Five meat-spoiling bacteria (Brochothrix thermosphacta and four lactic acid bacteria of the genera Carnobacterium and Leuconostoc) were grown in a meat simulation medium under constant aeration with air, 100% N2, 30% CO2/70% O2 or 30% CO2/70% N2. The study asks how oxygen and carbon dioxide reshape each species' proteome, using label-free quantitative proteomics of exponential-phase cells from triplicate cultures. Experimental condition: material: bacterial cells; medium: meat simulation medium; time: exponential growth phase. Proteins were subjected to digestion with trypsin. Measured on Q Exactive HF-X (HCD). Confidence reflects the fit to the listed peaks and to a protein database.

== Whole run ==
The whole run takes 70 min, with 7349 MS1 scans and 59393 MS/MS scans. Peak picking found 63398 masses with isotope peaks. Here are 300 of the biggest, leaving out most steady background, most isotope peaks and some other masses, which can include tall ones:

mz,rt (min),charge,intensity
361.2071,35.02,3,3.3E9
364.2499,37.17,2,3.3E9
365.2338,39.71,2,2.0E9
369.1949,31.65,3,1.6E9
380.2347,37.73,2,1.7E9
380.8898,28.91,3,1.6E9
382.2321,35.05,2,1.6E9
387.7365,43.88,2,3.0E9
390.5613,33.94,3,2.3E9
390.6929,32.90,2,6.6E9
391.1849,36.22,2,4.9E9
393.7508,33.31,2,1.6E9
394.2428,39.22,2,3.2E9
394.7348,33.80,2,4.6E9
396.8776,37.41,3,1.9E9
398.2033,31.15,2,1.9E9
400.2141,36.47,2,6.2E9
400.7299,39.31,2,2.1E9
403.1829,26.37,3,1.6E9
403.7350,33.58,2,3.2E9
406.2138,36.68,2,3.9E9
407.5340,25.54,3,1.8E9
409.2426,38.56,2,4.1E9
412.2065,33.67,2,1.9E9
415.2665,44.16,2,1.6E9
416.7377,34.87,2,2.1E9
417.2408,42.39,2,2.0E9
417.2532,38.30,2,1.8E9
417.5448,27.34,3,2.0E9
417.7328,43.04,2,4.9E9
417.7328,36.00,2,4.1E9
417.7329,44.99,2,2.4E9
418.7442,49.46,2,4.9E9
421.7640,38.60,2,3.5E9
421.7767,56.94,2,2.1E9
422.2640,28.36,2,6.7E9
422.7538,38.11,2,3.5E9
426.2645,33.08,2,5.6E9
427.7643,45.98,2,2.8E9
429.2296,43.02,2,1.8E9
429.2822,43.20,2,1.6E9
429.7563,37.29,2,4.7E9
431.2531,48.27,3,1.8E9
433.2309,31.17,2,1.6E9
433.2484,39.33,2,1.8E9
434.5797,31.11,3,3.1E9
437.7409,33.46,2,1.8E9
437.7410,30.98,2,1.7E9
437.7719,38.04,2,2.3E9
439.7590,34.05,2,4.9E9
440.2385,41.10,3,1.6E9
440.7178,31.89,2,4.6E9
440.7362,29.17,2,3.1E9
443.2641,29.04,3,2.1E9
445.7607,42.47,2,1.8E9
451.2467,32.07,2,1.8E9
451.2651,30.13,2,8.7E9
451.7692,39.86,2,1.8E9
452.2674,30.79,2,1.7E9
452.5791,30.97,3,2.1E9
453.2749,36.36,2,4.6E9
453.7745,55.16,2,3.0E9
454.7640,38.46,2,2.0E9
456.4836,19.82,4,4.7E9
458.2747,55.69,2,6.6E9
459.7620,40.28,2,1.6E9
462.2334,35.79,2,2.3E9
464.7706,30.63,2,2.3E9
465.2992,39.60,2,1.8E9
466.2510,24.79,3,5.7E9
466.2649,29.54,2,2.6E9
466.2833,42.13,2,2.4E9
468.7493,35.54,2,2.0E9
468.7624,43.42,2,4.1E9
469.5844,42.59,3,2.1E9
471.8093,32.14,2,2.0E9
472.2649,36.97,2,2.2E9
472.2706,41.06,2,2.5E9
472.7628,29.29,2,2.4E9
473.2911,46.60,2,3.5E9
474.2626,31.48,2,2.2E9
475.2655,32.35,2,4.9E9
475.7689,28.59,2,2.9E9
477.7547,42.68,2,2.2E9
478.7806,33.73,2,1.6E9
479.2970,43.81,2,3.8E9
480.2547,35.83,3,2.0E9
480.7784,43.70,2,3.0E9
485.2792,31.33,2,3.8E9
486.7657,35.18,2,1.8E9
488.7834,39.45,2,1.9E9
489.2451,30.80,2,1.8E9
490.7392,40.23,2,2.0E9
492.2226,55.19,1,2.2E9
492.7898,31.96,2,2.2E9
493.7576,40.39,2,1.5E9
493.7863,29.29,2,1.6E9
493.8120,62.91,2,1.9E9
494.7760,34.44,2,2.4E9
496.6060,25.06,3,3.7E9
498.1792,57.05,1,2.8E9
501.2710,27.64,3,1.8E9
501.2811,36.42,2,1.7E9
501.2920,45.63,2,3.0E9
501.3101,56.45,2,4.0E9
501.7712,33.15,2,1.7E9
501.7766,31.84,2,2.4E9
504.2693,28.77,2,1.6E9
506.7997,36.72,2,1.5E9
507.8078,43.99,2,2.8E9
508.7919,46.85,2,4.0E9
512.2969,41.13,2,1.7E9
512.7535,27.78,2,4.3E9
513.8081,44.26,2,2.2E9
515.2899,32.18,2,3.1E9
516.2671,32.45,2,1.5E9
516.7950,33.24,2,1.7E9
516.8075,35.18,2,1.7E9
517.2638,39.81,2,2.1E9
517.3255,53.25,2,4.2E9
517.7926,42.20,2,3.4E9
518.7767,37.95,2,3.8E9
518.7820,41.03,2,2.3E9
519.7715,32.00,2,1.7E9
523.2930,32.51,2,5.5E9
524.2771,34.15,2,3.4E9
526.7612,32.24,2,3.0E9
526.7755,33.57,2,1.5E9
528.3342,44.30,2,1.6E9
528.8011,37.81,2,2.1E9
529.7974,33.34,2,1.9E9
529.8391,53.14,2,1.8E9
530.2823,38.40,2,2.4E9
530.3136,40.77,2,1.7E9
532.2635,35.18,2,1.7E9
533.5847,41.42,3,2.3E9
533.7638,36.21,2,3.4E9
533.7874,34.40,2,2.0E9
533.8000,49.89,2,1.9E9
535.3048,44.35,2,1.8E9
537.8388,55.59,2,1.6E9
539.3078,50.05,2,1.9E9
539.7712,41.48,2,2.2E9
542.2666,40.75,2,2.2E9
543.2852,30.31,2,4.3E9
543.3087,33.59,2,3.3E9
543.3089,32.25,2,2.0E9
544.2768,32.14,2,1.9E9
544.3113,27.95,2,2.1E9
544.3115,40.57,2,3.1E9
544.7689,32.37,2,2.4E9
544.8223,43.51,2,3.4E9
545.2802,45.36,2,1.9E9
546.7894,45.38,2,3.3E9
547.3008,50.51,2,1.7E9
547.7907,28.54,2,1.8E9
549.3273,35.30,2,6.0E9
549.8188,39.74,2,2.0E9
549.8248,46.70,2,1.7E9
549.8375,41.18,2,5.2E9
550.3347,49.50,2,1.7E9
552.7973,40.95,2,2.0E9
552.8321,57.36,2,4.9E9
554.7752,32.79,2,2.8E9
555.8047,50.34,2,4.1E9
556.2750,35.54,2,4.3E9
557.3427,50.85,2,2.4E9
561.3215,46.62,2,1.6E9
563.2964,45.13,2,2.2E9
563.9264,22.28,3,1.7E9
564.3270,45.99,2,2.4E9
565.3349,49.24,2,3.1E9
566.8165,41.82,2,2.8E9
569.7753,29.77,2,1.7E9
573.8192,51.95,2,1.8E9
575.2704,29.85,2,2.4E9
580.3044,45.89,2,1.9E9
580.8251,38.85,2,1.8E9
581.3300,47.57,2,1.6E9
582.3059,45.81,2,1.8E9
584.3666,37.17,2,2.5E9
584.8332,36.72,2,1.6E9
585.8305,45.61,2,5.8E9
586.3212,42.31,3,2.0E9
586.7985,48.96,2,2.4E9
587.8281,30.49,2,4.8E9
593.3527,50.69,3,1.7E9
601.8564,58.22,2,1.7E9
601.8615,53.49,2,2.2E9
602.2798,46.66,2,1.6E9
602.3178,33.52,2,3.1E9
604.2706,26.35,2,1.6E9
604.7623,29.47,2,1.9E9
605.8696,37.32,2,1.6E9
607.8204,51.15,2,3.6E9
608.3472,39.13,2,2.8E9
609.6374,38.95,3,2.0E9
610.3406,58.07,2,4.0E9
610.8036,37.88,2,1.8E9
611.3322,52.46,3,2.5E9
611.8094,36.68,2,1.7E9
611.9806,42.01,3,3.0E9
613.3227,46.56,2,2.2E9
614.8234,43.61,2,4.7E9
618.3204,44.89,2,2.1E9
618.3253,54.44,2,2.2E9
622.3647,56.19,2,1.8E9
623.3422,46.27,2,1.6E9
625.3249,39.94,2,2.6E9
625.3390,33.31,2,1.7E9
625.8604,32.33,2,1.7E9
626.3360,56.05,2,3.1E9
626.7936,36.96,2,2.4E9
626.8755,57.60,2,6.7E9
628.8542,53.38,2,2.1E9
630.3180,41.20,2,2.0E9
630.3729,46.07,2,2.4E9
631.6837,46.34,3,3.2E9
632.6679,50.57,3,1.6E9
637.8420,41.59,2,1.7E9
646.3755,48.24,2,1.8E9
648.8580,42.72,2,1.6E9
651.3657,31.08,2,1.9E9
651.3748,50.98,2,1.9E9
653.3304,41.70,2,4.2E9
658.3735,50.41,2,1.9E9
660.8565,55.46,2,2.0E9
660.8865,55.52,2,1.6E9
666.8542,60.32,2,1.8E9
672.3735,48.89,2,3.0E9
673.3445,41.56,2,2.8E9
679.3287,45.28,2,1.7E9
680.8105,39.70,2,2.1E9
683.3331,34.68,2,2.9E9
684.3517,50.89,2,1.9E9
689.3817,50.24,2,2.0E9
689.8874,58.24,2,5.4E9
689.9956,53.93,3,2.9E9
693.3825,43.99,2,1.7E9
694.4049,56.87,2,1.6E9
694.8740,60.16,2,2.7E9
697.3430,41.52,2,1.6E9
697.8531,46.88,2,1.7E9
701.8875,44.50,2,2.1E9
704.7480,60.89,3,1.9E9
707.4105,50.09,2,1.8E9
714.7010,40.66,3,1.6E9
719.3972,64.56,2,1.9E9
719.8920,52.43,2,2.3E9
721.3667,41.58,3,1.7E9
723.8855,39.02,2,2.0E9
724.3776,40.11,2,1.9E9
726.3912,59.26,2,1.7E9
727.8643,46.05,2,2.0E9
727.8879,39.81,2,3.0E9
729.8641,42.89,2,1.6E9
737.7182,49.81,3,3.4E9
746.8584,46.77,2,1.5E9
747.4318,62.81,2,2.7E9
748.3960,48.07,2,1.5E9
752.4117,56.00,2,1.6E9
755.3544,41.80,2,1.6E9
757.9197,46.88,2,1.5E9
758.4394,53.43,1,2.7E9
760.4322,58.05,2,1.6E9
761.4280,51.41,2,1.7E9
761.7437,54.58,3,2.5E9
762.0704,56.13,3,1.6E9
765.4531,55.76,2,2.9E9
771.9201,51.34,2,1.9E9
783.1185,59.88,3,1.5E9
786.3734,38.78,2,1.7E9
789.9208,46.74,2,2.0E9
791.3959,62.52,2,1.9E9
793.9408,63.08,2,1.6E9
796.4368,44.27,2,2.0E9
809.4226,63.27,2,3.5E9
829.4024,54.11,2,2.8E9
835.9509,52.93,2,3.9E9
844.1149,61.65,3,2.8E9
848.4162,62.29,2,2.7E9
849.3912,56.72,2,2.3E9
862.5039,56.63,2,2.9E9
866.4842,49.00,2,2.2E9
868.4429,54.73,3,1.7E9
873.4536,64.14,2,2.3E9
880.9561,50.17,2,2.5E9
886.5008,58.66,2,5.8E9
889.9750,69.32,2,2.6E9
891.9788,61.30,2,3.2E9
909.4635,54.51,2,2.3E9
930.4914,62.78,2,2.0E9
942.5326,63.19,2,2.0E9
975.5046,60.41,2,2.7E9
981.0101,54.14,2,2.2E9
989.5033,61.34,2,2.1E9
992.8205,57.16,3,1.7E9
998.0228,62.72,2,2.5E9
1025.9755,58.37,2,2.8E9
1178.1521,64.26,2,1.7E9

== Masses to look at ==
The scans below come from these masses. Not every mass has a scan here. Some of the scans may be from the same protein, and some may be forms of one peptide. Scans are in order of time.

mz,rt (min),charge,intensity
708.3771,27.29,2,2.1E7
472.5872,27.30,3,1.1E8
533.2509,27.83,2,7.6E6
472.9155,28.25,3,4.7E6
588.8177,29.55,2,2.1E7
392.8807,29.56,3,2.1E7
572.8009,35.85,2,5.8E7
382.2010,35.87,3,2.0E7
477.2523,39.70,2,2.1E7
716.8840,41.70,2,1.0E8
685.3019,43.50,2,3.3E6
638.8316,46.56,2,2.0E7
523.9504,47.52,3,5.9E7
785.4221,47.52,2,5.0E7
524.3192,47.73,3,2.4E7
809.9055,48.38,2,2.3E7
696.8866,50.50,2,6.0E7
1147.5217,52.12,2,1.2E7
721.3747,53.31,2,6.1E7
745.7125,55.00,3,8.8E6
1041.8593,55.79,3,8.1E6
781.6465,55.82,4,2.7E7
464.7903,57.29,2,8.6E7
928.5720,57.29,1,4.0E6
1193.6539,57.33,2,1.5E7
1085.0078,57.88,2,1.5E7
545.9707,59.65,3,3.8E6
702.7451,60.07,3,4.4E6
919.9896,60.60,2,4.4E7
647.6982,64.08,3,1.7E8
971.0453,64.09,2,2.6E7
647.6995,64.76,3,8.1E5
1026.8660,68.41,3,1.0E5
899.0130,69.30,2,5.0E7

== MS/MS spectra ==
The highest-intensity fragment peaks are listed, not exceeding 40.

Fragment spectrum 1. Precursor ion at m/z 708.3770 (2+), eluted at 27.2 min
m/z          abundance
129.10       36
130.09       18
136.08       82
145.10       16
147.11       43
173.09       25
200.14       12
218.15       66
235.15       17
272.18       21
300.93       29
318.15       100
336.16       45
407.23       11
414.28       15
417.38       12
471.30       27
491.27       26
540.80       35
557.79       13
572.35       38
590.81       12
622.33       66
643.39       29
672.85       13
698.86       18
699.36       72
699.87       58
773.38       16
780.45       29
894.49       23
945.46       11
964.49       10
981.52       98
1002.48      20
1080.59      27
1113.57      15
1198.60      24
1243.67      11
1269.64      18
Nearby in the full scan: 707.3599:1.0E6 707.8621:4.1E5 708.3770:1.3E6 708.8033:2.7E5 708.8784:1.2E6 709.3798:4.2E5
Assigned peaks: 147.11 y1 +K | 218.15 y2 +A | 414.28 y4 +PV | 471.30 y5 +G | 572.35 y6 +T | 643.39 y7 +A | 780.45 y8 +H | 894.49 y9 +N | 981.52 y10 +S | 491.27 y10++ | 1080.59 y11 +V | 540.80 y11++ | 1243.67 y12 +Y | 622.33 y12++ | 672.85 y13++ +T | 173.09 b2 +AT | 336.16 b3 +Y | 945.46 b9 | 1002.48 b10 +G | 1198.60 b12 +PV | 1269.64 b13 +A | 129.10 y1-H2O | 130.09 y1-NH3 | 200.14 y2-H2O | 964.49 y10-NH3 | 318.15 b3-H2O | 590.81 b12-H2O++ | 145.10 a2 | 699.87 parent-NH3++ | 136.08 immonium Y
Match: ATYVSNHATGPVAK [0.99]

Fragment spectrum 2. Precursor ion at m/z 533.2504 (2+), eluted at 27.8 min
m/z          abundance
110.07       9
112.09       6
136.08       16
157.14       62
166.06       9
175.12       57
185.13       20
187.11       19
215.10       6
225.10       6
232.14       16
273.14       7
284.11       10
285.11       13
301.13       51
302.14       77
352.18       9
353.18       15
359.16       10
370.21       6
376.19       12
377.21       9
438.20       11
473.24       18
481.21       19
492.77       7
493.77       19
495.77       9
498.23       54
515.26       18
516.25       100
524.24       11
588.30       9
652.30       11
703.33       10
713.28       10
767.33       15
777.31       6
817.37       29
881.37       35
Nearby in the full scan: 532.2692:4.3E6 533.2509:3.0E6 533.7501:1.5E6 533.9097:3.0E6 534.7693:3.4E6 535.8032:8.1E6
Assigned peaks: 175.12 y1 +R | 524.24 y4 +M[Oxidation]MA | 652.30 y5 +Q | 767.33 y6 +D | 881.37 y7 +N | 185.13 b2 +AL | 588.30 y5-CH4SO | 703.33 y6-CH4SO | 817.37 y7-CH4SO | 157.14 a2 | 112.09 immonium R-NH3
Match: ALNDQM[Oxidation]MAR [0.85]; alternatively ALNDQMM[Oxidation]AR [0.10]

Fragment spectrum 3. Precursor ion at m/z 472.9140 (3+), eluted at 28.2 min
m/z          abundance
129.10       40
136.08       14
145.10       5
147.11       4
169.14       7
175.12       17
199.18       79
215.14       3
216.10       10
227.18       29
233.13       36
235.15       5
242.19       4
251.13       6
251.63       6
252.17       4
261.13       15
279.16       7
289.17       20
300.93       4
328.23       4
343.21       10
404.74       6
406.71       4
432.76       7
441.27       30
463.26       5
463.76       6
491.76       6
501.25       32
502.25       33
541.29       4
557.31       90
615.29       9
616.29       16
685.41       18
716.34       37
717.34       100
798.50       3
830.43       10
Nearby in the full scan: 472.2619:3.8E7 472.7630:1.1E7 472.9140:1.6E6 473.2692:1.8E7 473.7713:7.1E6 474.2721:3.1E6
Assigned peaks: -
Match: unidentified

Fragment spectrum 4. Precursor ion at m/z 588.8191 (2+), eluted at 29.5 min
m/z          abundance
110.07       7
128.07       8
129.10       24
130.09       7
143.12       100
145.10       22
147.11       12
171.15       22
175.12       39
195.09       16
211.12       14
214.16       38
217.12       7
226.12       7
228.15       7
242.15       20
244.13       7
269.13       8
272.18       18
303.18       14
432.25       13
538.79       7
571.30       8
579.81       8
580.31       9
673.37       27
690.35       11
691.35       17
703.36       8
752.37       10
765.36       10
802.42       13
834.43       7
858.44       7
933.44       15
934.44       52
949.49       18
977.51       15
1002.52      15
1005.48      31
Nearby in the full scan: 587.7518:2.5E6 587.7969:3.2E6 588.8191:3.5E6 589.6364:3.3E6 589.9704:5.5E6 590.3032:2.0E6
Assigned peaks: 175.12 y1 +R | 673.37 y6 | 949.49 y8 +FE | 228.15 b2 +AR | 703.36 b6 | 802.42 b7 +V | 1002.52 b9 +AE | 211.12 b2-NH3 | 579.81 parent-H2O++ | 580.31 parent-H2O++ isotope
Match: ARFEAQVAER [0.99]

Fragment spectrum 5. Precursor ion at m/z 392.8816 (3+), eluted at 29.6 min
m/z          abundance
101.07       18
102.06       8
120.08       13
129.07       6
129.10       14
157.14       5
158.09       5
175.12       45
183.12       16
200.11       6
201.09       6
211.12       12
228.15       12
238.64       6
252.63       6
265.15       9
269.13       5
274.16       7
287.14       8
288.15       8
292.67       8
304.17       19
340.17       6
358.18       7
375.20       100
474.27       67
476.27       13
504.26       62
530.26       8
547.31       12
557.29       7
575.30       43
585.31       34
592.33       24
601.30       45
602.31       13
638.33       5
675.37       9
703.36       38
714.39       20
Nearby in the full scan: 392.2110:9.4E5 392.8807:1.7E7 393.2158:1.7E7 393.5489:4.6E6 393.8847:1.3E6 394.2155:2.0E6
Same neutral mass as scan 4, at another charge and at about the same time. Shared peaks include that scan's b2, b6 and y1.
Assigned peaks: 175.12 y1 +R | 304.17 y2 +E | 375.20 y3 +A | 474.27 y4 +V | 228.15 b2 +AR | 504.26 b4 +FE | 252.63 b4++ | 575.30 b5 +A | 288.15 b5++ | 703.36 b6 +Q | 158.09 y1-NH3 | 287.14 y2-NH3 | 358.18 y3-NH3 | 585.31 y5-NH3 | 292.67 y5-H2O++ | 211.12 b2-NH3 | 557.29 b5-H2O | 476.27 a4 | 547.31 a5 | 675.37 a6 | 200.11 int. AQ | 201.09 int. EA | 101.07 immonium Q | 102.06 immonium E | 120.08 immonium F
Match: ARFEAQVAER [0.99]

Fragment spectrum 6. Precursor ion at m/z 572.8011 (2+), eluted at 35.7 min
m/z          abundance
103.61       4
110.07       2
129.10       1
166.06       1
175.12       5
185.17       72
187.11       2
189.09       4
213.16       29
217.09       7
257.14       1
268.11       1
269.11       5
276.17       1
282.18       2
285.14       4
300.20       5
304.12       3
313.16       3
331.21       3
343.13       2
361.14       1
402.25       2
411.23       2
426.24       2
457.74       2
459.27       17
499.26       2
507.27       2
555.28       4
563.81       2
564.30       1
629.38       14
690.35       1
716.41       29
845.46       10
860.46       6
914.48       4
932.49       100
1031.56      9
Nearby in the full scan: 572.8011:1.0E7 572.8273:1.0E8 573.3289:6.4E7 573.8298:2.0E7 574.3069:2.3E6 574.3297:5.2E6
Assigned peaks: 175.12 y1 +R | 276.17 y2 +T | 690.35 y6 | 860.46 y8 +GI | 499.26 y9++ +H | 285.14 b2 +FH | 257.14 a2 | 110.07 immonium H
Match: FHGIADVETR [0.90]
Looks chimeric with: IVSESGIGAGVR/2 at m/z 572.83, with 213.16 b2 | 300.20 b3 | 331.21 y3 | 402.25 y4 | 459.27 y5 | 629.38 y7 | 716.41 y8 | 845.46 y9 | 932.49 y10 | 1031.56 y11

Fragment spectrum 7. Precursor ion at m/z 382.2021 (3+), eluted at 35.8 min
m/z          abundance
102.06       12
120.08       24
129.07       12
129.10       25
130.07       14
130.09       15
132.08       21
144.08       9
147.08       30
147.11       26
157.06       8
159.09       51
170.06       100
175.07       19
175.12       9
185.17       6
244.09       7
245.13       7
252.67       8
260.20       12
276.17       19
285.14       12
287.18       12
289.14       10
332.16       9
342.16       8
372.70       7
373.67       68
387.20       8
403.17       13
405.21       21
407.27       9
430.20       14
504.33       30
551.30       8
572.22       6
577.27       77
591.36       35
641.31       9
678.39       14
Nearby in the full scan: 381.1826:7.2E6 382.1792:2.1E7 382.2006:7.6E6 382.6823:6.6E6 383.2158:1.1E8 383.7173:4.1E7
Same neutral mass as scan 6, at another charge and at about the same time. Shared peaks include scan 6's b2, y1 and y2.
Assigned peaks: 175.12 y1 +R | 276.17 y2 +T | 405.21 y3 +E | 285.14 b2 +FH | 342.16 b3 +G | 641.31 b6 +IAD | 387.20 y3-H2O | 102.06 immonium E | 120.08 immonium F
Match: FHGIADVETR [0.90]

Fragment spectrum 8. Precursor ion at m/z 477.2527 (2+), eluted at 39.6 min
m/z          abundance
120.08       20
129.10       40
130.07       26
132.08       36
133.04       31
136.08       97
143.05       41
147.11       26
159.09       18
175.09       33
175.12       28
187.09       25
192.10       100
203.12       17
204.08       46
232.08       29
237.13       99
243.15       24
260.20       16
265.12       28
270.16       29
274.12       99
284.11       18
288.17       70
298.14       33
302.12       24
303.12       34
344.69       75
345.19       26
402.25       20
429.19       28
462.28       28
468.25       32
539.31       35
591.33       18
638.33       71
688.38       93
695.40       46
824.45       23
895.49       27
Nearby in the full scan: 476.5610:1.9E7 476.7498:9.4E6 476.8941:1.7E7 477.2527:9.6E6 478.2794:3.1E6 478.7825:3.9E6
Assigned peaks: 147.11 y1 +K | 260.20 y2 +L | 462.28 y4 +AM | 591.33 y5 +E | 688.38 y6 +P | 344.69 y6++ | 265.12 b2 +YT | 129.10 y1-H2O | 237.13 a2 | 298.14 int. PEA | 429.19 int. PEAM | 136.08 immonium Y
Match: YTPEAMLK selected as M+1 [0.99]

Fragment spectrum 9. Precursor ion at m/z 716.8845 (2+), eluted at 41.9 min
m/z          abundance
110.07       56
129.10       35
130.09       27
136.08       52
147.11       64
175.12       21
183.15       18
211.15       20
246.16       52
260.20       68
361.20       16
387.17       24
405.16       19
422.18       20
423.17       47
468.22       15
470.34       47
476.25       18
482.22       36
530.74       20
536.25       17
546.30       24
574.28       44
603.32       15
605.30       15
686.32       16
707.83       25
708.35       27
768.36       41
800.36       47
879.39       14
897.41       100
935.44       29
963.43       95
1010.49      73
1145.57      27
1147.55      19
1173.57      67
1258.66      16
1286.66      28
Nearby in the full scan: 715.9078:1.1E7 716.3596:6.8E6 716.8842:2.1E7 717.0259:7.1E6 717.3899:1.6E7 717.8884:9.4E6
Assigned peaks: 147.11 y1 +K | 260.20 y2 +I | 470.34 y4 +PI | 387.17 b3 +RDD | 686.32 b6 +LGE | 800.36 b7 +N | 963.43 b8 +Y | 482.22 b8++ | 530.74 b9++ +P | 1173.57 b10 +I | 1286.66 b11 +I | 129.10 y1-H2O | 130.09 y1-NH3 | 1258.66 y11-H2O | 935.44 a8 | 1145.57 a10 | 183.15 int. PI-CO | 211.15 int. PI | 136.08 immonium Y
Match: RDDLGENYPIIK [0.99]

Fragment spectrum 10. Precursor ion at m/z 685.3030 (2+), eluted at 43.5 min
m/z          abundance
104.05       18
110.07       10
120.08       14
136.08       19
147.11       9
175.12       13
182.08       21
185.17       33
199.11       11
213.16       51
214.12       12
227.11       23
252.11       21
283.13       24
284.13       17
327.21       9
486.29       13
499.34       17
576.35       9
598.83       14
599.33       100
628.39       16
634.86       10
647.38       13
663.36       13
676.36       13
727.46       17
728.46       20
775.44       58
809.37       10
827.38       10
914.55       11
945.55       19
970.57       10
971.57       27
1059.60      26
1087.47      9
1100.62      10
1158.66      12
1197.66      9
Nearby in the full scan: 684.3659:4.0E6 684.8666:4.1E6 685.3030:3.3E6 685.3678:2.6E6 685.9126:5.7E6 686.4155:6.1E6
Assigned peaks: 182.08 y1 +Y | 283.13 y2 +T | 252.11 b2 +HN | 827.38 b7 | 1087.47 b9 +ME | 809.37 b7-H2O | 104.05 immonium M | 110.07 immonium H | 120.08 immonium F | 136.08 immonium Y
Match: HNPEFTTMETY [0.75]

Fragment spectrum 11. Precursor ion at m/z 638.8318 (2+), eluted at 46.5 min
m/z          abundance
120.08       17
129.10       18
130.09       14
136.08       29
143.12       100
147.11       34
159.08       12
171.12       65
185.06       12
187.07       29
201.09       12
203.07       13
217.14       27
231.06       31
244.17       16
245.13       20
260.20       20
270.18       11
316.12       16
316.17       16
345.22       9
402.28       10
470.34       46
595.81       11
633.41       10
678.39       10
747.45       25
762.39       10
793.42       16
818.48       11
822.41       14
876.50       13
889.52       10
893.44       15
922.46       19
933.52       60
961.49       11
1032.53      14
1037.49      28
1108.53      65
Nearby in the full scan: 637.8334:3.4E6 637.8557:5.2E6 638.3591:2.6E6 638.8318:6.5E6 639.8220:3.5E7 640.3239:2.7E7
Compared with scan 9, this peptide measures about 156.11 Da lighter. The peaks in common include that scan's y1, y2 and y4. Moved by the same mass: scan 9's b3 to 231.06 (b2 here).
Assigned peaks: 147.11 y1 +K | 260.20 y2 +I | 470.34 y4 +PI | 747.45 y6 +NY | 876.50 y7 +E | 933.52 y8 +G | 231.06 b2 +DD | 129.10 y1-H2O | 130.09 y1-NH3 | 203.07 a2 | 136.08 immonium Y
Match: DDLGENYPIIK [0.99]
Looks chimeric with: AVADEDFEAALK/2 at m/z 639.82, with 171.12 b2 | 402.28 y4 | 678.39 y6 | 793.42 y7 | 922.46 y8 | 1037.49 y9 | 1108.53 y10

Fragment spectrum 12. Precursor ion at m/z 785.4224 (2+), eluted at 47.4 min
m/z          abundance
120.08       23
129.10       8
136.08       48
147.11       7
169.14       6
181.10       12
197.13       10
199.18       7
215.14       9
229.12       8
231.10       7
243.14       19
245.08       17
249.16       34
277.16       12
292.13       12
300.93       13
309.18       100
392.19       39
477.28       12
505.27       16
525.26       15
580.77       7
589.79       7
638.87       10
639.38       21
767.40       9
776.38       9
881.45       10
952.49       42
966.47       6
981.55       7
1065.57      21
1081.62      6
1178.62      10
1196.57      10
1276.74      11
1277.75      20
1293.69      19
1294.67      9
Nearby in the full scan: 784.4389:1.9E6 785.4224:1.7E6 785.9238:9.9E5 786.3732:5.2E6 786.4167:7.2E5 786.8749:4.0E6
Assigned peaks: 147.11 y1 +K | 767.40 y6 | 881.45 y7 +N | 952.49 y8 +A | 1065.57 y9 +I | 1293.69 y11 +DL | 277.16 b2 +YL | 392.19 b3 +D | 505.27 b4 +L | 129.10 y1-H2O | 249.16 a2 | 477.28 a4 | 229.12 int. LD | 120.08 immonium F | 136.08 immonium Y
Match: YLDLIANEESFKK [0.99]

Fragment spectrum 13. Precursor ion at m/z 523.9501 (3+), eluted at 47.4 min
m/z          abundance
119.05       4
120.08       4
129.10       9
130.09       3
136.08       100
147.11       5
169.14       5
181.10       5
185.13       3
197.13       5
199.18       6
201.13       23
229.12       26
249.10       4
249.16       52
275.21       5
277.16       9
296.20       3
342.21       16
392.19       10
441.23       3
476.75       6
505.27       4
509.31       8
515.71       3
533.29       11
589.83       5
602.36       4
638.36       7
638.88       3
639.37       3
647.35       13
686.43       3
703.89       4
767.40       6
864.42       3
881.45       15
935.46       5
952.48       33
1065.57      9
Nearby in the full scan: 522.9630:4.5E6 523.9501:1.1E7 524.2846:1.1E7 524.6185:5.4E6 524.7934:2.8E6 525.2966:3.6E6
Same neutral mass as scan 12, in a different charge state and at about the same time. Shared peaks include scan 12's b2, b3, b4, y1, y6, y7, y8 and y9.
Assigned peaks: 147.11 y1 +K | 275.21 y2 +K | 509.31 y4 +SF | 638.36 y5 +E | 767.40 y6 +E | 881.45 y7 +N | 441.23 y7++ | 952.48 y8 +A | 476.75 y8++ | 1065.57 y9 +I | 533.29 y9++ | 589.83 y10++ +L | 647.35 y11++ +D | 703.89 y12++ +L | 277.16 b2 +YL | 392.19 b3 +D | 505.27 b4 +L | 129.10 y1-H2O | 130.09 y1-NH3 | 864.42 y7-NH3 | 935.46 y8-NH3 | 249.16 a2 | 185.13 int. IA | 201.13 int. LD-CO | 229.12 int. LD | 342.21 int. LDL | 120.08 immonium F | 136.08 immonium Y
Match: YLDLIANEESFKK [0.99]

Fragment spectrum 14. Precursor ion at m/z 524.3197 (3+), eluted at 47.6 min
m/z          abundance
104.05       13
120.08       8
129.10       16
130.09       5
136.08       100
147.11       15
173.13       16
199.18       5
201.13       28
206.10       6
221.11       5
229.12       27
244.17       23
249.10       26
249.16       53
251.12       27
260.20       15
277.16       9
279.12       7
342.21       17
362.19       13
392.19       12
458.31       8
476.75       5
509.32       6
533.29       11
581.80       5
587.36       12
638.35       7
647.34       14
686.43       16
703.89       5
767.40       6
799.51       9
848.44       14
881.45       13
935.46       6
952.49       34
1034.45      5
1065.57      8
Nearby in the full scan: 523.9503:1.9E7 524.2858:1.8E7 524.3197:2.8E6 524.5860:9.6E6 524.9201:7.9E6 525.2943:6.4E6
Assigned peaks: 147.11 y1 +K | 244.17 y2 +P | 129.10 y1-H2O | 130.09 y1-NH3 | 136.08 immonium Y
Match: LNKPVTLAVIYDPK [0.60]

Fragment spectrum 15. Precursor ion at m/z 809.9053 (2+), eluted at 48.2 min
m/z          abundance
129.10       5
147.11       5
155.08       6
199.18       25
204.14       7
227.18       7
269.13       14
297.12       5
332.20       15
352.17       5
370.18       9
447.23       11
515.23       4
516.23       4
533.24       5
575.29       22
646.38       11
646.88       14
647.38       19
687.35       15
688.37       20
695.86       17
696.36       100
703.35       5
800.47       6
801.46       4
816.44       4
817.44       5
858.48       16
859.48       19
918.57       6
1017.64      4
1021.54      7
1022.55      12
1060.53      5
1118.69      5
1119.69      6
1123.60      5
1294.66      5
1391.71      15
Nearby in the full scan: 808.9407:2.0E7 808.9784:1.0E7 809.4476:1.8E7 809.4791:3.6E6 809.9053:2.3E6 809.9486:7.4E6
Assigned peaks: 147.11 y1 +K | 533.24 y5-H2O
Match: NPDSAENIIIMTGDK selected as M+1 [0.50]

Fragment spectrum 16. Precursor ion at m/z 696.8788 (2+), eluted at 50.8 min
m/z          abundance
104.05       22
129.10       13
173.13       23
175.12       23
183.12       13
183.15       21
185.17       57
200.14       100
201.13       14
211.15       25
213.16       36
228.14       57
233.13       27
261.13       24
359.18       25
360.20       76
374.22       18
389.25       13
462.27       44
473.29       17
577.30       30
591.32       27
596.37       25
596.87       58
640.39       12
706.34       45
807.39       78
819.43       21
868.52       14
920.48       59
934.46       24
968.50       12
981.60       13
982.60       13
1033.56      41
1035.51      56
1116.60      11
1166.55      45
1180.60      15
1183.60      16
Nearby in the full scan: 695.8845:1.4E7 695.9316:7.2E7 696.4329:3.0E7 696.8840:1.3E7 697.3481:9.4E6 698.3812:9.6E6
Assigned peaks: 175.12 y1 +R | 389.25 y3 +TI | 591.32 y5 +SD | 706.34 y6 +D | 807.39 y7 +T | 920.48 y8 +L | 1033.56 y9 +L | 1180.60 y10 +M[Oxidation] | 213.16 b2 +LV | 360.20 b3 +M[Oxidation] | 473.29 b4 +L | 1116.60 y10-CH4SO | 185.17 a2 | 233.13 int. M[Oxidation]L-CO | 261.13 int. M[Oxidation]L | 374.22 int. M[Oxidation]LL | 104.05 immonium M
Match: LVM[Oxidation]LLTDSDTIR [0.90]

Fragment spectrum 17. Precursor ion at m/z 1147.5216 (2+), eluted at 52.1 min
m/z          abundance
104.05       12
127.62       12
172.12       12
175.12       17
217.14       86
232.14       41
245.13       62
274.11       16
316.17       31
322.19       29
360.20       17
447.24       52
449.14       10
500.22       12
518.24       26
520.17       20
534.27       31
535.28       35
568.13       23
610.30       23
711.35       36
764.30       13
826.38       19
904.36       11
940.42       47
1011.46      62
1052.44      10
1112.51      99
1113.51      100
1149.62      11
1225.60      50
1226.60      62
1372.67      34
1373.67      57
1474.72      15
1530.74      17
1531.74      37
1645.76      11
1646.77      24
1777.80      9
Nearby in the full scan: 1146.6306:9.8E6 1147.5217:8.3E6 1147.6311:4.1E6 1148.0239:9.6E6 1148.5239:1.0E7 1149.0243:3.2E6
Assigned peaks: 175.12 y1 +R | 232.14 y2 +G | 360.20 y3 +Q | 447.24 y4 +S | 610.30 y5 +Y | 711.35 y6 +T | 826.38 y7 +D | 940.42 y8 +N | 1011.46 y9 +A | 1112.51 y10 +T | 1225.60 y11 +L | 1372.67 y12 +F | 1530.74 y14 +GT | 1645.76 y15 +D | 245.13 b2 +MI | 316.17 b3 +A | 518.24 b5 +SD | 764.30 b7 +MD | 500.22 b5-H2O | 904.36 b9-H2O | 217.14 a2 | 274.11 int. ASD | 449.14 int. SDMD | 104.05 immonium M | 1113.51 y10 isotope | 1226.60 y11 isotope
Match: MIASDMDGTFLTANDTYSQGR [0.99]

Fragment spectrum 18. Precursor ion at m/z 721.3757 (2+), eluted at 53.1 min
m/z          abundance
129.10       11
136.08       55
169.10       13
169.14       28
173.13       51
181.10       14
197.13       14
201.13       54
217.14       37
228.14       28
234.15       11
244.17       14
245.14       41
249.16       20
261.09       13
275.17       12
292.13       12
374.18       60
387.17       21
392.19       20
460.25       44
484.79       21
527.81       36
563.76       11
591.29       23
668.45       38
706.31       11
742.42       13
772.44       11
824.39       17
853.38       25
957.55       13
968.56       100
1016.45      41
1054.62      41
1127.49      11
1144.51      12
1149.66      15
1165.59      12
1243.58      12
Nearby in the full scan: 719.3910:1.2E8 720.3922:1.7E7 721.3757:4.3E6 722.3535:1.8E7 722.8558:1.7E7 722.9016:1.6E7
Against scan 12, the neutral mass is about 128.09 Da lighter. The peaks in common include scan 12's b3. Moved by the same mass: scan 12's y8 to 824.39 (y7 here), y11 to 1165.59 (y10 here).
Assigned peaks: 824.39 y7 | 1165.59 y10 +DLI | 392.19 b3 +YLD | 129.10 y1-H2O | 249.16 a2 | 136.08 immonium Y
Match: YLDLIANEESFK [0.90]

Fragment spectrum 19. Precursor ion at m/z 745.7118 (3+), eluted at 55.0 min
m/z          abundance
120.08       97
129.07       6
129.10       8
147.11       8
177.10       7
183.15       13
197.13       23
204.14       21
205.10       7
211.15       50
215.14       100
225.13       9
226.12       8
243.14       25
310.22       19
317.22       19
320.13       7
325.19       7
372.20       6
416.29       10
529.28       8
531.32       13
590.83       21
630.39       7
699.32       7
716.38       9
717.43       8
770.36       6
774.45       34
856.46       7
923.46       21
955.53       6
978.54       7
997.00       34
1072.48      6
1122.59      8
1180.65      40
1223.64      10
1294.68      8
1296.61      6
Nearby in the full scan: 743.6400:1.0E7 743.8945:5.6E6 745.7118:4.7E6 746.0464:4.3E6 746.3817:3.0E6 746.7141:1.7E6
Assigned peaks: 147.11 y1 +K | 204.14 y2 +G | 317.22 y3 +L | 416.29 y4 +V | 531.32 y5 +D | 630.39 y6 +V | 717.43 y7 +S | 774.45 y8 +G | 978.54 y10 +GF | 1122.59 y12 +GS | 1223.64 y13 +T | 1294.68 y14 +A | 716.38 y15++ +H | 923.46 y19++ | 997.00 y20++ +F | 243.14 b2 +EI | 129.10 y1-H2O | 225.13 b2-H2O | 372.20 b3-H2O | 1296.61 b13-H2O | 215.14 a2 | 177.10 int. FG-CO | 205.10 int. FG | 320.13 int. FGD | 120.08 immonium F
Match: EIFGDELHATGSGFGSVDVLGK [0.99]

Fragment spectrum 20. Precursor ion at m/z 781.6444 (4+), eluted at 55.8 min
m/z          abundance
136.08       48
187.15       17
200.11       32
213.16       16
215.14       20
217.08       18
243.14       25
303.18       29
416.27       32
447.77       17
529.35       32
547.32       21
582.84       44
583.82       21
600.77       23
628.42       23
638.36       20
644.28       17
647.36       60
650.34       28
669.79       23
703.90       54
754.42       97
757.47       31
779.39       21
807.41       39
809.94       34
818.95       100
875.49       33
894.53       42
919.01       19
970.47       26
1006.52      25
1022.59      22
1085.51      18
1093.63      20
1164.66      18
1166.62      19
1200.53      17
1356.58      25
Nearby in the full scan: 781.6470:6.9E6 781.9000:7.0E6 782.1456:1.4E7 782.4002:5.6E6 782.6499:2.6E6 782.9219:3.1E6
Assigned peaks: 303.18 y3 +AGR | 416.27 y4 +I | 529.35 y5 +I | 628.42 y6 +V | 757.47 y7 +E | 894.53 y8 +H | 447.77 y8++ | 1022.59 y9 +Q | 1093.63 y10 +A | 547.32 y10++ | 1164.66 y11 +A | 582.84 y11++ | 647.36 y12++ +E | 703.90 y13++ +L | 754.42 y14++ +T | 818.95 y15++ +E | 875.49 y16++ +L | 919.01 y17++ +S | 200.11 b2 +AQ | 807.41 b7 | 970.47 b8 +Y | 1085.51 b9 +D | 1200.53 b10 +D | 600.77 b10++ | 644.28 b11++ +S | 638.36 y12-H2O++ | 809.94 y15-H2O++ | 1356.58 b12-H2O | 187.15 int. TL-CO | 213.16 int. VI | 215.14 int. TL | 243.14 int. EL | 136.08 immonium Y
Match: AQELHDLYDDSSLETLEAAQHEVIIAGR [0.99]

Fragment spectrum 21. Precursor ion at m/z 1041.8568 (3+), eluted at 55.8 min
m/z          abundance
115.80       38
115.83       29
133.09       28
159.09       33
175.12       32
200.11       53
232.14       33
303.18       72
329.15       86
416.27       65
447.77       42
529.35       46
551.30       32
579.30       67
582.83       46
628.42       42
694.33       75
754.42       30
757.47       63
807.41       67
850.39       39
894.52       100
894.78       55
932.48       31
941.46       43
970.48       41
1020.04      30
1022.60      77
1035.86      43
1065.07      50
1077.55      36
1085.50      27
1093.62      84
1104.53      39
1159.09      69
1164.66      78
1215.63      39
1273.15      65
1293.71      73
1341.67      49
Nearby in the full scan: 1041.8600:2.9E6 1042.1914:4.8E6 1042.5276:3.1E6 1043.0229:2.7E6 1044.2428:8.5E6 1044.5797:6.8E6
Same neutral mass as scan 20, in a different charge state and at about the same time. Shared peaks include that scan's y6, y7, y8, y8++, y10, y11, y11++ and y14++.
Assigned peaks: 175.12 y1 +R | 232.14 y2 +G | 303.18 y3 +A | 416.27 y4 +I | 529.35 y5 +I | 628.42 y6 +V | 757.47 y7 +E | 894.52 y8 +H | 447.77 y8++ | 1093.62 y10 +AQ | 1164.66 y11 +A | 582.83 y11++ | 1293.71 y12 +E | 754.42 y14++ +TL | 1020.04 y19++ | 1077.55 y20++ +D | 1159.09 y21++ +Y | 1215.63 y22++ +L | 1273.15 y23++ +D | 1341.67 y24++ +H | 932.48 y25+++ +L | 200.11 b2 +AQ | 329.15 b3 +E | 579.30 b5 +LH | 694.33 b6 +D | 807.41 b7 +L | 970.48 b8 +Y | 1085.50 b9 +D | 850.39 b15-H2O++ | 551.30 a5 | 1035.86 parent-H2O+++
Match: AQELHDLYDDSSLETLEAAQHEVIIAGR [0.99]

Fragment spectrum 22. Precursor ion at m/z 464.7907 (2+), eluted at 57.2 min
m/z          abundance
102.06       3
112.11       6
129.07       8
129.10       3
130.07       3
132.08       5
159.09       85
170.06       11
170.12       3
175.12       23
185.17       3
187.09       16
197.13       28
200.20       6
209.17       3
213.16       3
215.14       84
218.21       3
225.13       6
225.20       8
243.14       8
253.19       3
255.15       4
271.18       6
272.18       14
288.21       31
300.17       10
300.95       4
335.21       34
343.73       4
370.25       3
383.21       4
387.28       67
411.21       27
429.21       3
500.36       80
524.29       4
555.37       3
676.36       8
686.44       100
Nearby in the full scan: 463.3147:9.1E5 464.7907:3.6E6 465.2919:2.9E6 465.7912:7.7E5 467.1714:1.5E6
Assigned peaks: 175.12 y1 +R | 288.21 y2 +L | 387.28 y3 +V | 500.36 y4 +L | 686.44 y5 +W | 343.73 y5++ | 243.14 b2 +EI | 429.21 b3 +W | 271.18 y2-NH3 | 370.25 y3-NH3 | 335.21 y5-NH3++ | 225.13 b2-H2O | 411.21 b3-H2O | 524.29 b4-H2O | 102.06 a1 | 215.14 a2 | 185.17 int. LV-CO | 213.16 int. LV | 272.18 int. IW-CO | 300.17 int. IW | 159.09 immonium W
Match: EIWLVLR [0.99]

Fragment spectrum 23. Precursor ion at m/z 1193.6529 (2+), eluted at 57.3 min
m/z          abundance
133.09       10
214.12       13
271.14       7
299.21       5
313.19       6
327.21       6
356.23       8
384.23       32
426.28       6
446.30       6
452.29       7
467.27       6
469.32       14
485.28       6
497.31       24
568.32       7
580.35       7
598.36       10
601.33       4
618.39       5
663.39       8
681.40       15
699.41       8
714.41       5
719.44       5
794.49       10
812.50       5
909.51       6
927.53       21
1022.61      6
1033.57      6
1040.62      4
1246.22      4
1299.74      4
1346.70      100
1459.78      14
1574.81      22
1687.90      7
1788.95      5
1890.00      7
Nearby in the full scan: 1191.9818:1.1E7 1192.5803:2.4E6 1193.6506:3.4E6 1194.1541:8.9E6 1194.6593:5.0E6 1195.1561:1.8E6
Assigned peaks: 446.30 y4 | 618.39 y6 +TA | 719.44 y7 +T | 1033.57 y10 +ENA | 1346.70 y13 +PTD | 1459.78 y14 +I | 1574.81 y15 +D | 1687.90 y16 +L | 1788.95 y17 +T | 1890.00 y18 +T | 214.12 b3 +AAA | 327.21 b4 +L | 384.23 b5 +G | 497.31 b6 +I | 598.36 b7 +T | 699.41 b8 +T | 812.50 b9 +L | 927.53 b10 +D | 1040.62 b11 +I | 580.35 b7-H2O | 681.40 b8-H2O | 794.49 b9-H2O | 909.51 b10-H2O | 1022.61 b11-H2O | 299.21 a4 | 356.23 a5 | 469.32 a6 | 313.19 int. AALG
Match: AAALGITTLDIPTDENATTASVIK [0.99]

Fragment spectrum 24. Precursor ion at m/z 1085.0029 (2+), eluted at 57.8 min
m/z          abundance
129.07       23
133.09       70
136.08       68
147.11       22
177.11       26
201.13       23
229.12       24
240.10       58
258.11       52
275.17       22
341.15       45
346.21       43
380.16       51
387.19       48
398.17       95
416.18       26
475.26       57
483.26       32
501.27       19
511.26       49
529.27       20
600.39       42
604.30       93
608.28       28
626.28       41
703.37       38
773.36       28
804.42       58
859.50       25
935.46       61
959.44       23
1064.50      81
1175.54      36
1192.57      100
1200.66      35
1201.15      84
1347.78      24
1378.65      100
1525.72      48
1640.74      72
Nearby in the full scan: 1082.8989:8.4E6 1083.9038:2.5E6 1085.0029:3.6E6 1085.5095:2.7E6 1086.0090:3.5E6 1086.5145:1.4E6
Assigned peaks: 147.11 y1 +K | 275.17 y2 +Q | 346.21 y3 +A | 475.26 y4 +E | 604.30 y5 +E | 703.37 y6 +V | 804.42 y7 +T | 935.46 y8 +M | 1064.50 y9 +E | 1192.57 y10 +Q | 1378.65 y11 +W | 1525.72 y12 +F | 1640.74 y13 +D | 258.11 b2 +EQ | 416.18 b4 +TG | 529.27 b5 +I | 1175.54 y10-NH3 | 240.10 b2-H2O | 341.15 b3-H2O | 398.17 b4-H2O | 511.26 b5-H2O | 626.28 b6-H2O | 773.36 b7-H2O | 959.44 b8-H2O | 501.27 a5 | 201.13 int. TV | 229.12 int. ID | 387.19 int. TGID
Match: EQTGIDFWQEMTVEEAQK [0.90]

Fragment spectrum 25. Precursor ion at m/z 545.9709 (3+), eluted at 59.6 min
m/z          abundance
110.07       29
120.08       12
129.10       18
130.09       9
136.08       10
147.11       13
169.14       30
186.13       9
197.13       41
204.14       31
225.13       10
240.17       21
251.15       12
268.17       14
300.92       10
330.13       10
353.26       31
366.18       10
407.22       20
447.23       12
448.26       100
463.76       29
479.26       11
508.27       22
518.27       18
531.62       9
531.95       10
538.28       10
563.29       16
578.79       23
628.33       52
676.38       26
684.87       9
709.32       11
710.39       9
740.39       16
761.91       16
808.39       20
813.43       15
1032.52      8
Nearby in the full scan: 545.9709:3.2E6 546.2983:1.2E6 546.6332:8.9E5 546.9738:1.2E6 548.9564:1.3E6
Assigned peaks: 147.11 y1 +K | 204.14 y2 +G | 448.26 y4 +PF | 563.29 y5 +D | 676.38 y6 +L | 813.43 y7 +H | 407.22 y7++ | 463.76 y8++ +L | 578.79 y10++ +DD | 628.33 y11++ +V | 684.87 y12++ +I | 761.91 y14++ +AT[Dehydrated] | 508.27 y14+++ | 268.17 b3 +LAT[Dehydrated] | 710.39 b7 | 129.10 y1-H2O | 130.09 y1-NH3 | 186.13 y2-H2O | 240.17 a3 | 169.14 int. T[Dehydrated]I-CO | 197.13 int. T[Dehydrated]I | 251.15 int. LH | 330.13 int. VDD | 366.18 int. DLH | 479.26 int. DLHL | 110.07 immonium H | 120.08 immonium F
Match: LAT[Dehydrated]IVDDLHLDPFGK [0.85]

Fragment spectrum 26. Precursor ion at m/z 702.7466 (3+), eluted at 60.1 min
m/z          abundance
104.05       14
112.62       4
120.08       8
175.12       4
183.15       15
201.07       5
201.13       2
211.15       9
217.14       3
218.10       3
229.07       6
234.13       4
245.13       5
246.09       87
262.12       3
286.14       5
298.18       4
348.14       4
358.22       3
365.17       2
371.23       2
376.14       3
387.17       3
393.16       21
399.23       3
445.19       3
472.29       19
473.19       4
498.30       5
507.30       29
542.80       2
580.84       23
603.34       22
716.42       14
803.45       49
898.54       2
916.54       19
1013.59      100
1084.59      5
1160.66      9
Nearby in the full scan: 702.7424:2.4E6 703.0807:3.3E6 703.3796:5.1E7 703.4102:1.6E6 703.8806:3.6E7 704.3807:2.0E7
Assigned peaks: 1084.59 y10 | 542.80 y10++ | 286.14 b3 +VAD | 399.23 b4 +I | 498.30 b5 +V | 371.23 a4 | 120.08 immonium F
Match: VADIVVVGVGIPHFISGADLK [0.60]
Looks chimeric with: MNFPISIMPTVR/2 at m/z 703.38, with 175.12 y1 | 246.09 b2 | 393.16 b3 | 472.29 y4 | 603.34 y5 | 716.42 y6 | 803.45 y7 | 916.54 y8 | 1013.59 y9 | 1160.66 y10

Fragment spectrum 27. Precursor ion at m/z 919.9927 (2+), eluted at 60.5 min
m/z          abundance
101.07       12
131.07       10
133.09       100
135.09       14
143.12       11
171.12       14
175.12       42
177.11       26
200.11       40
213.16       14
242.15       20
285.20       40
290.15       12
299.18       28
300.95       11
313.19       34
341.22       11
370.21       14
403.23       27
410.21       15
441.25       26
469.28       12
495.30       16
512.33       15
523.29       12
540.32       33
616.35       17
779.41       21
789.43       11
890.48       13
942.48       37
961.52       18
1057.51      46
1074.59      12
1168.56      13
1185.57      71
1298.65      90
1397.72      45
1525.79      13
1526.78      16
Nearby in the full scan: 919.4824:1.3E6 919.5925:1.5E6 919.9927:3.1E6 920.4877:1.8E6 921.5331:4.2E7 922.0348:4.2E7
Assigned peaks: 175.12 y1 +R | 290.15 y2 +D | 403.23 y3 +L | 616.35 y5 +NV | 779.41 y6 +Y | 942.48 y7 +Y | 1057.51 y8 +D | 1185.57 y9 +Q | 1298.65 y10 +L | 1397.72 y11 +V | 1525.79 y12 +Q | 200.11 b3 +AAG | 313.19 b4 +L | 441.25 b5 +Q | 540.32 b6 +V | 523.29 b6-NH3 | 285.20 a4 | 512.33 a6 | 143.12 int. GL-CO | 171.12 int. GL | 213.16 int. VL | 242.15 int. LQ | 299.18 int. GLQ | 341.22 int. LQV | 370.21 int. AGLQ | 469.28 int. QVLQ | 101.07 immonium Q
Match: AAGLQVLQDYYNVLDR selected as M+1 [0.99]

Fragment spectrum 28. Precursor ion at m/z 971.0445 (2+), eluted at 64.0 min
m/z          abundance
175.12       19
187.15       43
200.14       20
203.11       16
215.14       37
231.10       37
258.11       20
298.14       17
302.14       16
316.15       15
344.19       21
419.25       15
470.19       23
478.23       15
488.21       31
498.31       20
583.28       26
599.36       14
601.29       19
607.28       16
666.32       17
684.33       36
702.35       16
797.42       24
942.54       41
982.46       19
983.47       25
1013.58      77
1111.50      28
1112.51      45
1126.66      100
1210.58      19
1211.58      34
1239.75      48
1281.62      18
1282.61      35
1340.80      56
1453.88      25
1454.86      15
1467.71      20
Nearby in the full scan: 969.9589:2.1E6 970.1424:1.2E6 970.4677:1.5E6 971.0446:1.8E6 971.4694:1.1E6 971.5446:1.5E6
Assigned peaks: 498.31 y4 | 599.36 y5 +T | 942.54 y8 +TEL | 1013.58 y9 +A | 1126.66 y10 +L | 1239.75 y11 +I | 1340.80 y12 +T | 1453.88 y13 +L | 231.10 b2 +TE | 302.14 b3 +A | 488.21 b5 +GE | 601.29 b6 +L | 702.35 b7 +T | 470.19 b5-H2O | 583.28 b6-H2O | 684.33 b7-H2O | 797.42 b8-H2O | 203.11 a2 | 258.11 int. EAG
Match: TEAGELTILATELTHLTK [0.99]
Looks chimeric with: TLEEGQAVEFEVETSDR/2 at m/z 969.96, with 175.12 y1 | 215.14 b2 | 344.19 b3 | 478.23 y4 | 982.46 y8 | 1111.50 y9 | 1210.58 y10

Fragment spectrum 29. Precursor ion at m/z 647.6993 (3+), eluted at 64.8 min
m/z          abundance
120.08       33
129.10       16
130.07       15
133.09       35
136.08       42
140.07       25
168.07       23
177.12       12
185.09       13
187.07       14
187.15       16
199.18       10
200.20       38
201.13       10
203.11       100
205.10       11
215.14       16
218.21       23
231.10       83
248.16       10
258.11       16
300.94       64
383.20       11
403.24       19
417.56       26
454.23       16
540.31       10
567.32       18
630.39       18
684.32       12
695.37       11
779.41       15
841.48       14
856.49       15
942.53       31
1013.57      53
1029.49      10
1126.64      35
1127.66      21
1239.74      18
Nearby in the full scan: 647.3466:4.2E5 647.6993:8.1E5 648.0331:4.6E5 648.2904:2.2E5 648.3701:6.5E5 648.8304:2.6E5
The same neutral mass as scan 28, at another charge. Shared peaks include scan 28's b2, y8, y9, y10 and y11.
Assigned peaks: 248.16 y2 +TK | 841.48 y7 | 942.53 y8 +T | 1013.57 y9 +A | 1126.64 y10 +L | 1239.74 y11 +I | 231.10 b2 +TE | 129.10 y1-H2O | 684.32 b7-H2O | 203.11 a2 | 258.11 int. EAG
Match: TEAGELTILATELTHLTK [0.90]

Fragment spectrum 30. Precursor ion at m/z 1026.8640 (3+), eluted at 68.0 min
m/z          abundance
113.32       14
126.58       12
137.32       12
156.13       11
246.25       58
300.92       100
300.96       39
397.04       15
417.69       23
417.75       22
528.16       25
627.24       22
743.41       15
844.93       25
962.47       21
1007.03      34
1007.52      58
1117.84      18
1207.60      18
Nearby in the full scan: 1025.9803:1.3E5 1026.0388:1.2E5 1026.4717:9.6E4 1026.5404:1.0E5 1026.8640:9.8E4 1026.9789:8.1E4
Assigned peaks: -
Match: no peptide assigned

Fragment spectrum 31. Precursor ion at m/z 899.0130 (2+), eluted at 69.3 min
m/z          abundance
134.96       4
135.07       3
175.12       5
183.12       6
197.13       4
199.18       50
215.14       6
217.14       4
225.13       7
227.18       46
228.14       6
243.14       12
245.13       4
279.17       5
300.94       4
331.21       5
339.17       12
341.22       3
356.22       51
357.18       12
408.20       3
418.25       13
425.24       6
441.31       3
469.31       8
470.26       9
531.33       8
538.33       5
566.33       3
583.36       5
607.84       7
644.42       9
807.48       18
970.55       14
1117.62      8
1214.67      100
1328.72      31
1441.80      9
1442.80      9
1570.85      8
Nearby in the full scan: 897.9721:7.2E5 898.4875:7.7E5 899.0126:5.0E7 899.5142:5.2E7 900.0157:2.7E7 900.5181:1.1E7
Assigned peaks: 175.12 y1 +R | 331.21 y3 +GV | 418.25 y4 +S | 531.33 y5 +I | 644.42 y6 +L | 807.48 y7 +Y | 970.55 y8 +Y | 1117.62 y9 +F | 1214.67 y10 +P | 607.84 y10++ | 1328.72 y11 +N | 1441.80 y12 +L | 1570.85 y13 +E | 227.18 b2 +LI | 356.22 b3 +E | 469.31 b4 +L | 566.33 b5-NH3 | 199.18 a2 | 441.31 a4 | 215.14 int. IE-CO | 217.14 int. PF-CO | 225.13 int. IE-H2O | 228.14 int. LN | 243.14 int. IE | 245.13 int. PF | 339.17 int. ELN-H2O | 357.18 int. ELN | 408.20 int. PFY | 1442.80 y12 isotope
Match: LIELNPFYYLISGVR [0.99]

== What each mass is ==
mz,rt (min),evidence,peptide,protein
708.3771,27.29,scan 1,ATYVSNHATGPVAK,HAD-IIB family hydrolase (A0A9Q3SW56)
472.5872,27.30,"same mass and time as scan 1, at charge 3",ATYVSNHATGPVAK,HAD-IIB family hydrolase (A0A9Q3SW56)
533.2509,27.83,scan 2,ALNDQM[Oxidation]MAR (site uncertain),lysS
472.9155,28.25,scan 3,unknown,-
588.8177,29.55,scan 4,ARFEAQVAER,lysS
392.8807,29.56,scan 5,ARFEAQVAER,lysS
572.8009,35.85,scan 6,FHGIADVETR,lysS
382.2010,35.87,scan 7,FHGIADVETR,lysS
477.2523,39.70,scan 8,YTPEAMLK selected as M+1,folD
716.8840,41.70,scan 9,RDDLGENYPIIK,lysS
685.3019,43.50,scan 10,HNPEFTTMETY (uncertain),"lysS, if the peptide is right"
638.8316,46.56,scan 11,DDLGENYPIIK,lysS
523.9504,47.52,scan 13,YLDLIANEESFKK,lysS
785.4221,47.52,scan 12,YLDLIANEESFKK,lysS
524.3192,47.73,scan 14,LNKPVTLAVIYDPK (uncertain),"folD, if the peptide is right"
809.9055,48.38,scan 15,NPDSAENIIIMTGDK selected as M+1 (only a guess),"HAD-IIB family hydrolase (A0A9Q3SW56), if the peptide is right"
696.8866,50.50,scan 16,LVM[Oxidation]LLTDSDTIR,lysS
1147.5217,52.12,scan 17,MIASDMDGTFLTANDTYSQGR,HAD-IIB family hydrolase (A0A9Q3SW56)
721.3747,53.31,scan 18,YLDLIANEESFK,lysS
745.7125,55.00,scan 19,EIFGDELHATGSGFGSVDVLGK,HAD-IIB family hydrolase (A0A9Q3SW56)
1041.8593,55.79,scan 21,AQELHDLYDDSSLETLEAAQHEVIIAGR,lysS
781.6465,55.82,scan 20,AQELHDLYDDSSLETLEAAQHEVIIAGR,lysS
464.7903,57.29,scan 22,EIWLVLR,ABC transporter permease (A0A9Q3SWW4)
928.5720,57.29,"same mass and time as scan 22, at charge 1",EIWLVLR,ABC transporter permease (A0A9Q3SWW4)
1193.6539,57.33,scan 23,AAALGITTLDIPTDENATTASVIK,folD
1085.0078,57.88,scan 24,EQTGIDFWQEMTVEEAQK,lysS
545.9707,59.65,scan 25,LAT[Dehydrated]IVDDLHLDPFGK,lysS
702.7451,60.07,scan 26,VADIVVVGVGIPHFISGADLK (uncertain),"folD, if the peptide is right"
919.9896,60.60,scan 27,AAGLQVLQDYYNVLDR selected as M+1,HAD-IIB family hydrolase (A0A9Q3SW56)
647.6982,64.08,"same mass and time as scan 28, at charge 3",TEAGELTILATELTHLTK,lysS
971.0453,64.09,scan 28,TEAGELTILATELTHLTK,lysS
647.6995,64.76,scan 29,TEAGELTILATELTHLTK,lysS
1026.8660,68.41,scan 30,unknown,-
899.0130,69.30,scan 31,LIELNPFYYLISGVR,ABC transporter permease (A0A9Q3SWW4)

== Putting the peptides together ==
- Scans 1, 17, 19 and 27: 4 peptides of HAD-IIB family hydrolase (C122C_1471, A0A9Q3SW56). These scans cover residues 5-25, 117-130, 173-194 and 199-214 of its 272 residues. Scan 15 may belong here too.
- Scans 2, 4, 5, 6, 7, 9, 11, 12, 13, 16, 18, 20, 21, 24, 25, 28 and 29: 12 peptides of Lysine--tRNA ligase (lysS, A0ABP2BCA6). These scans cover residues 14-22, 26-40, 48-75, 103-114, 131-148, 157-166, 171-183, 335-352, 437-446 and 481-492 of its 501 residues. Scan 10 may belong here too.
- Scans 8 and 23: 2 peptides of Bifunctional protein FolD (folD, A0A9Q3XUZ9). These scans cover residues 53-76 and 189-196 of its 280 residues. Scans 14 and 26 may belong here too.
- Scans 22 and 31: 2 peptides of ABC transporter permease (KIJ12_01445, A0A9Q3SWW4). These scans cover residues 3-9 and 212-226 of its 271 residues.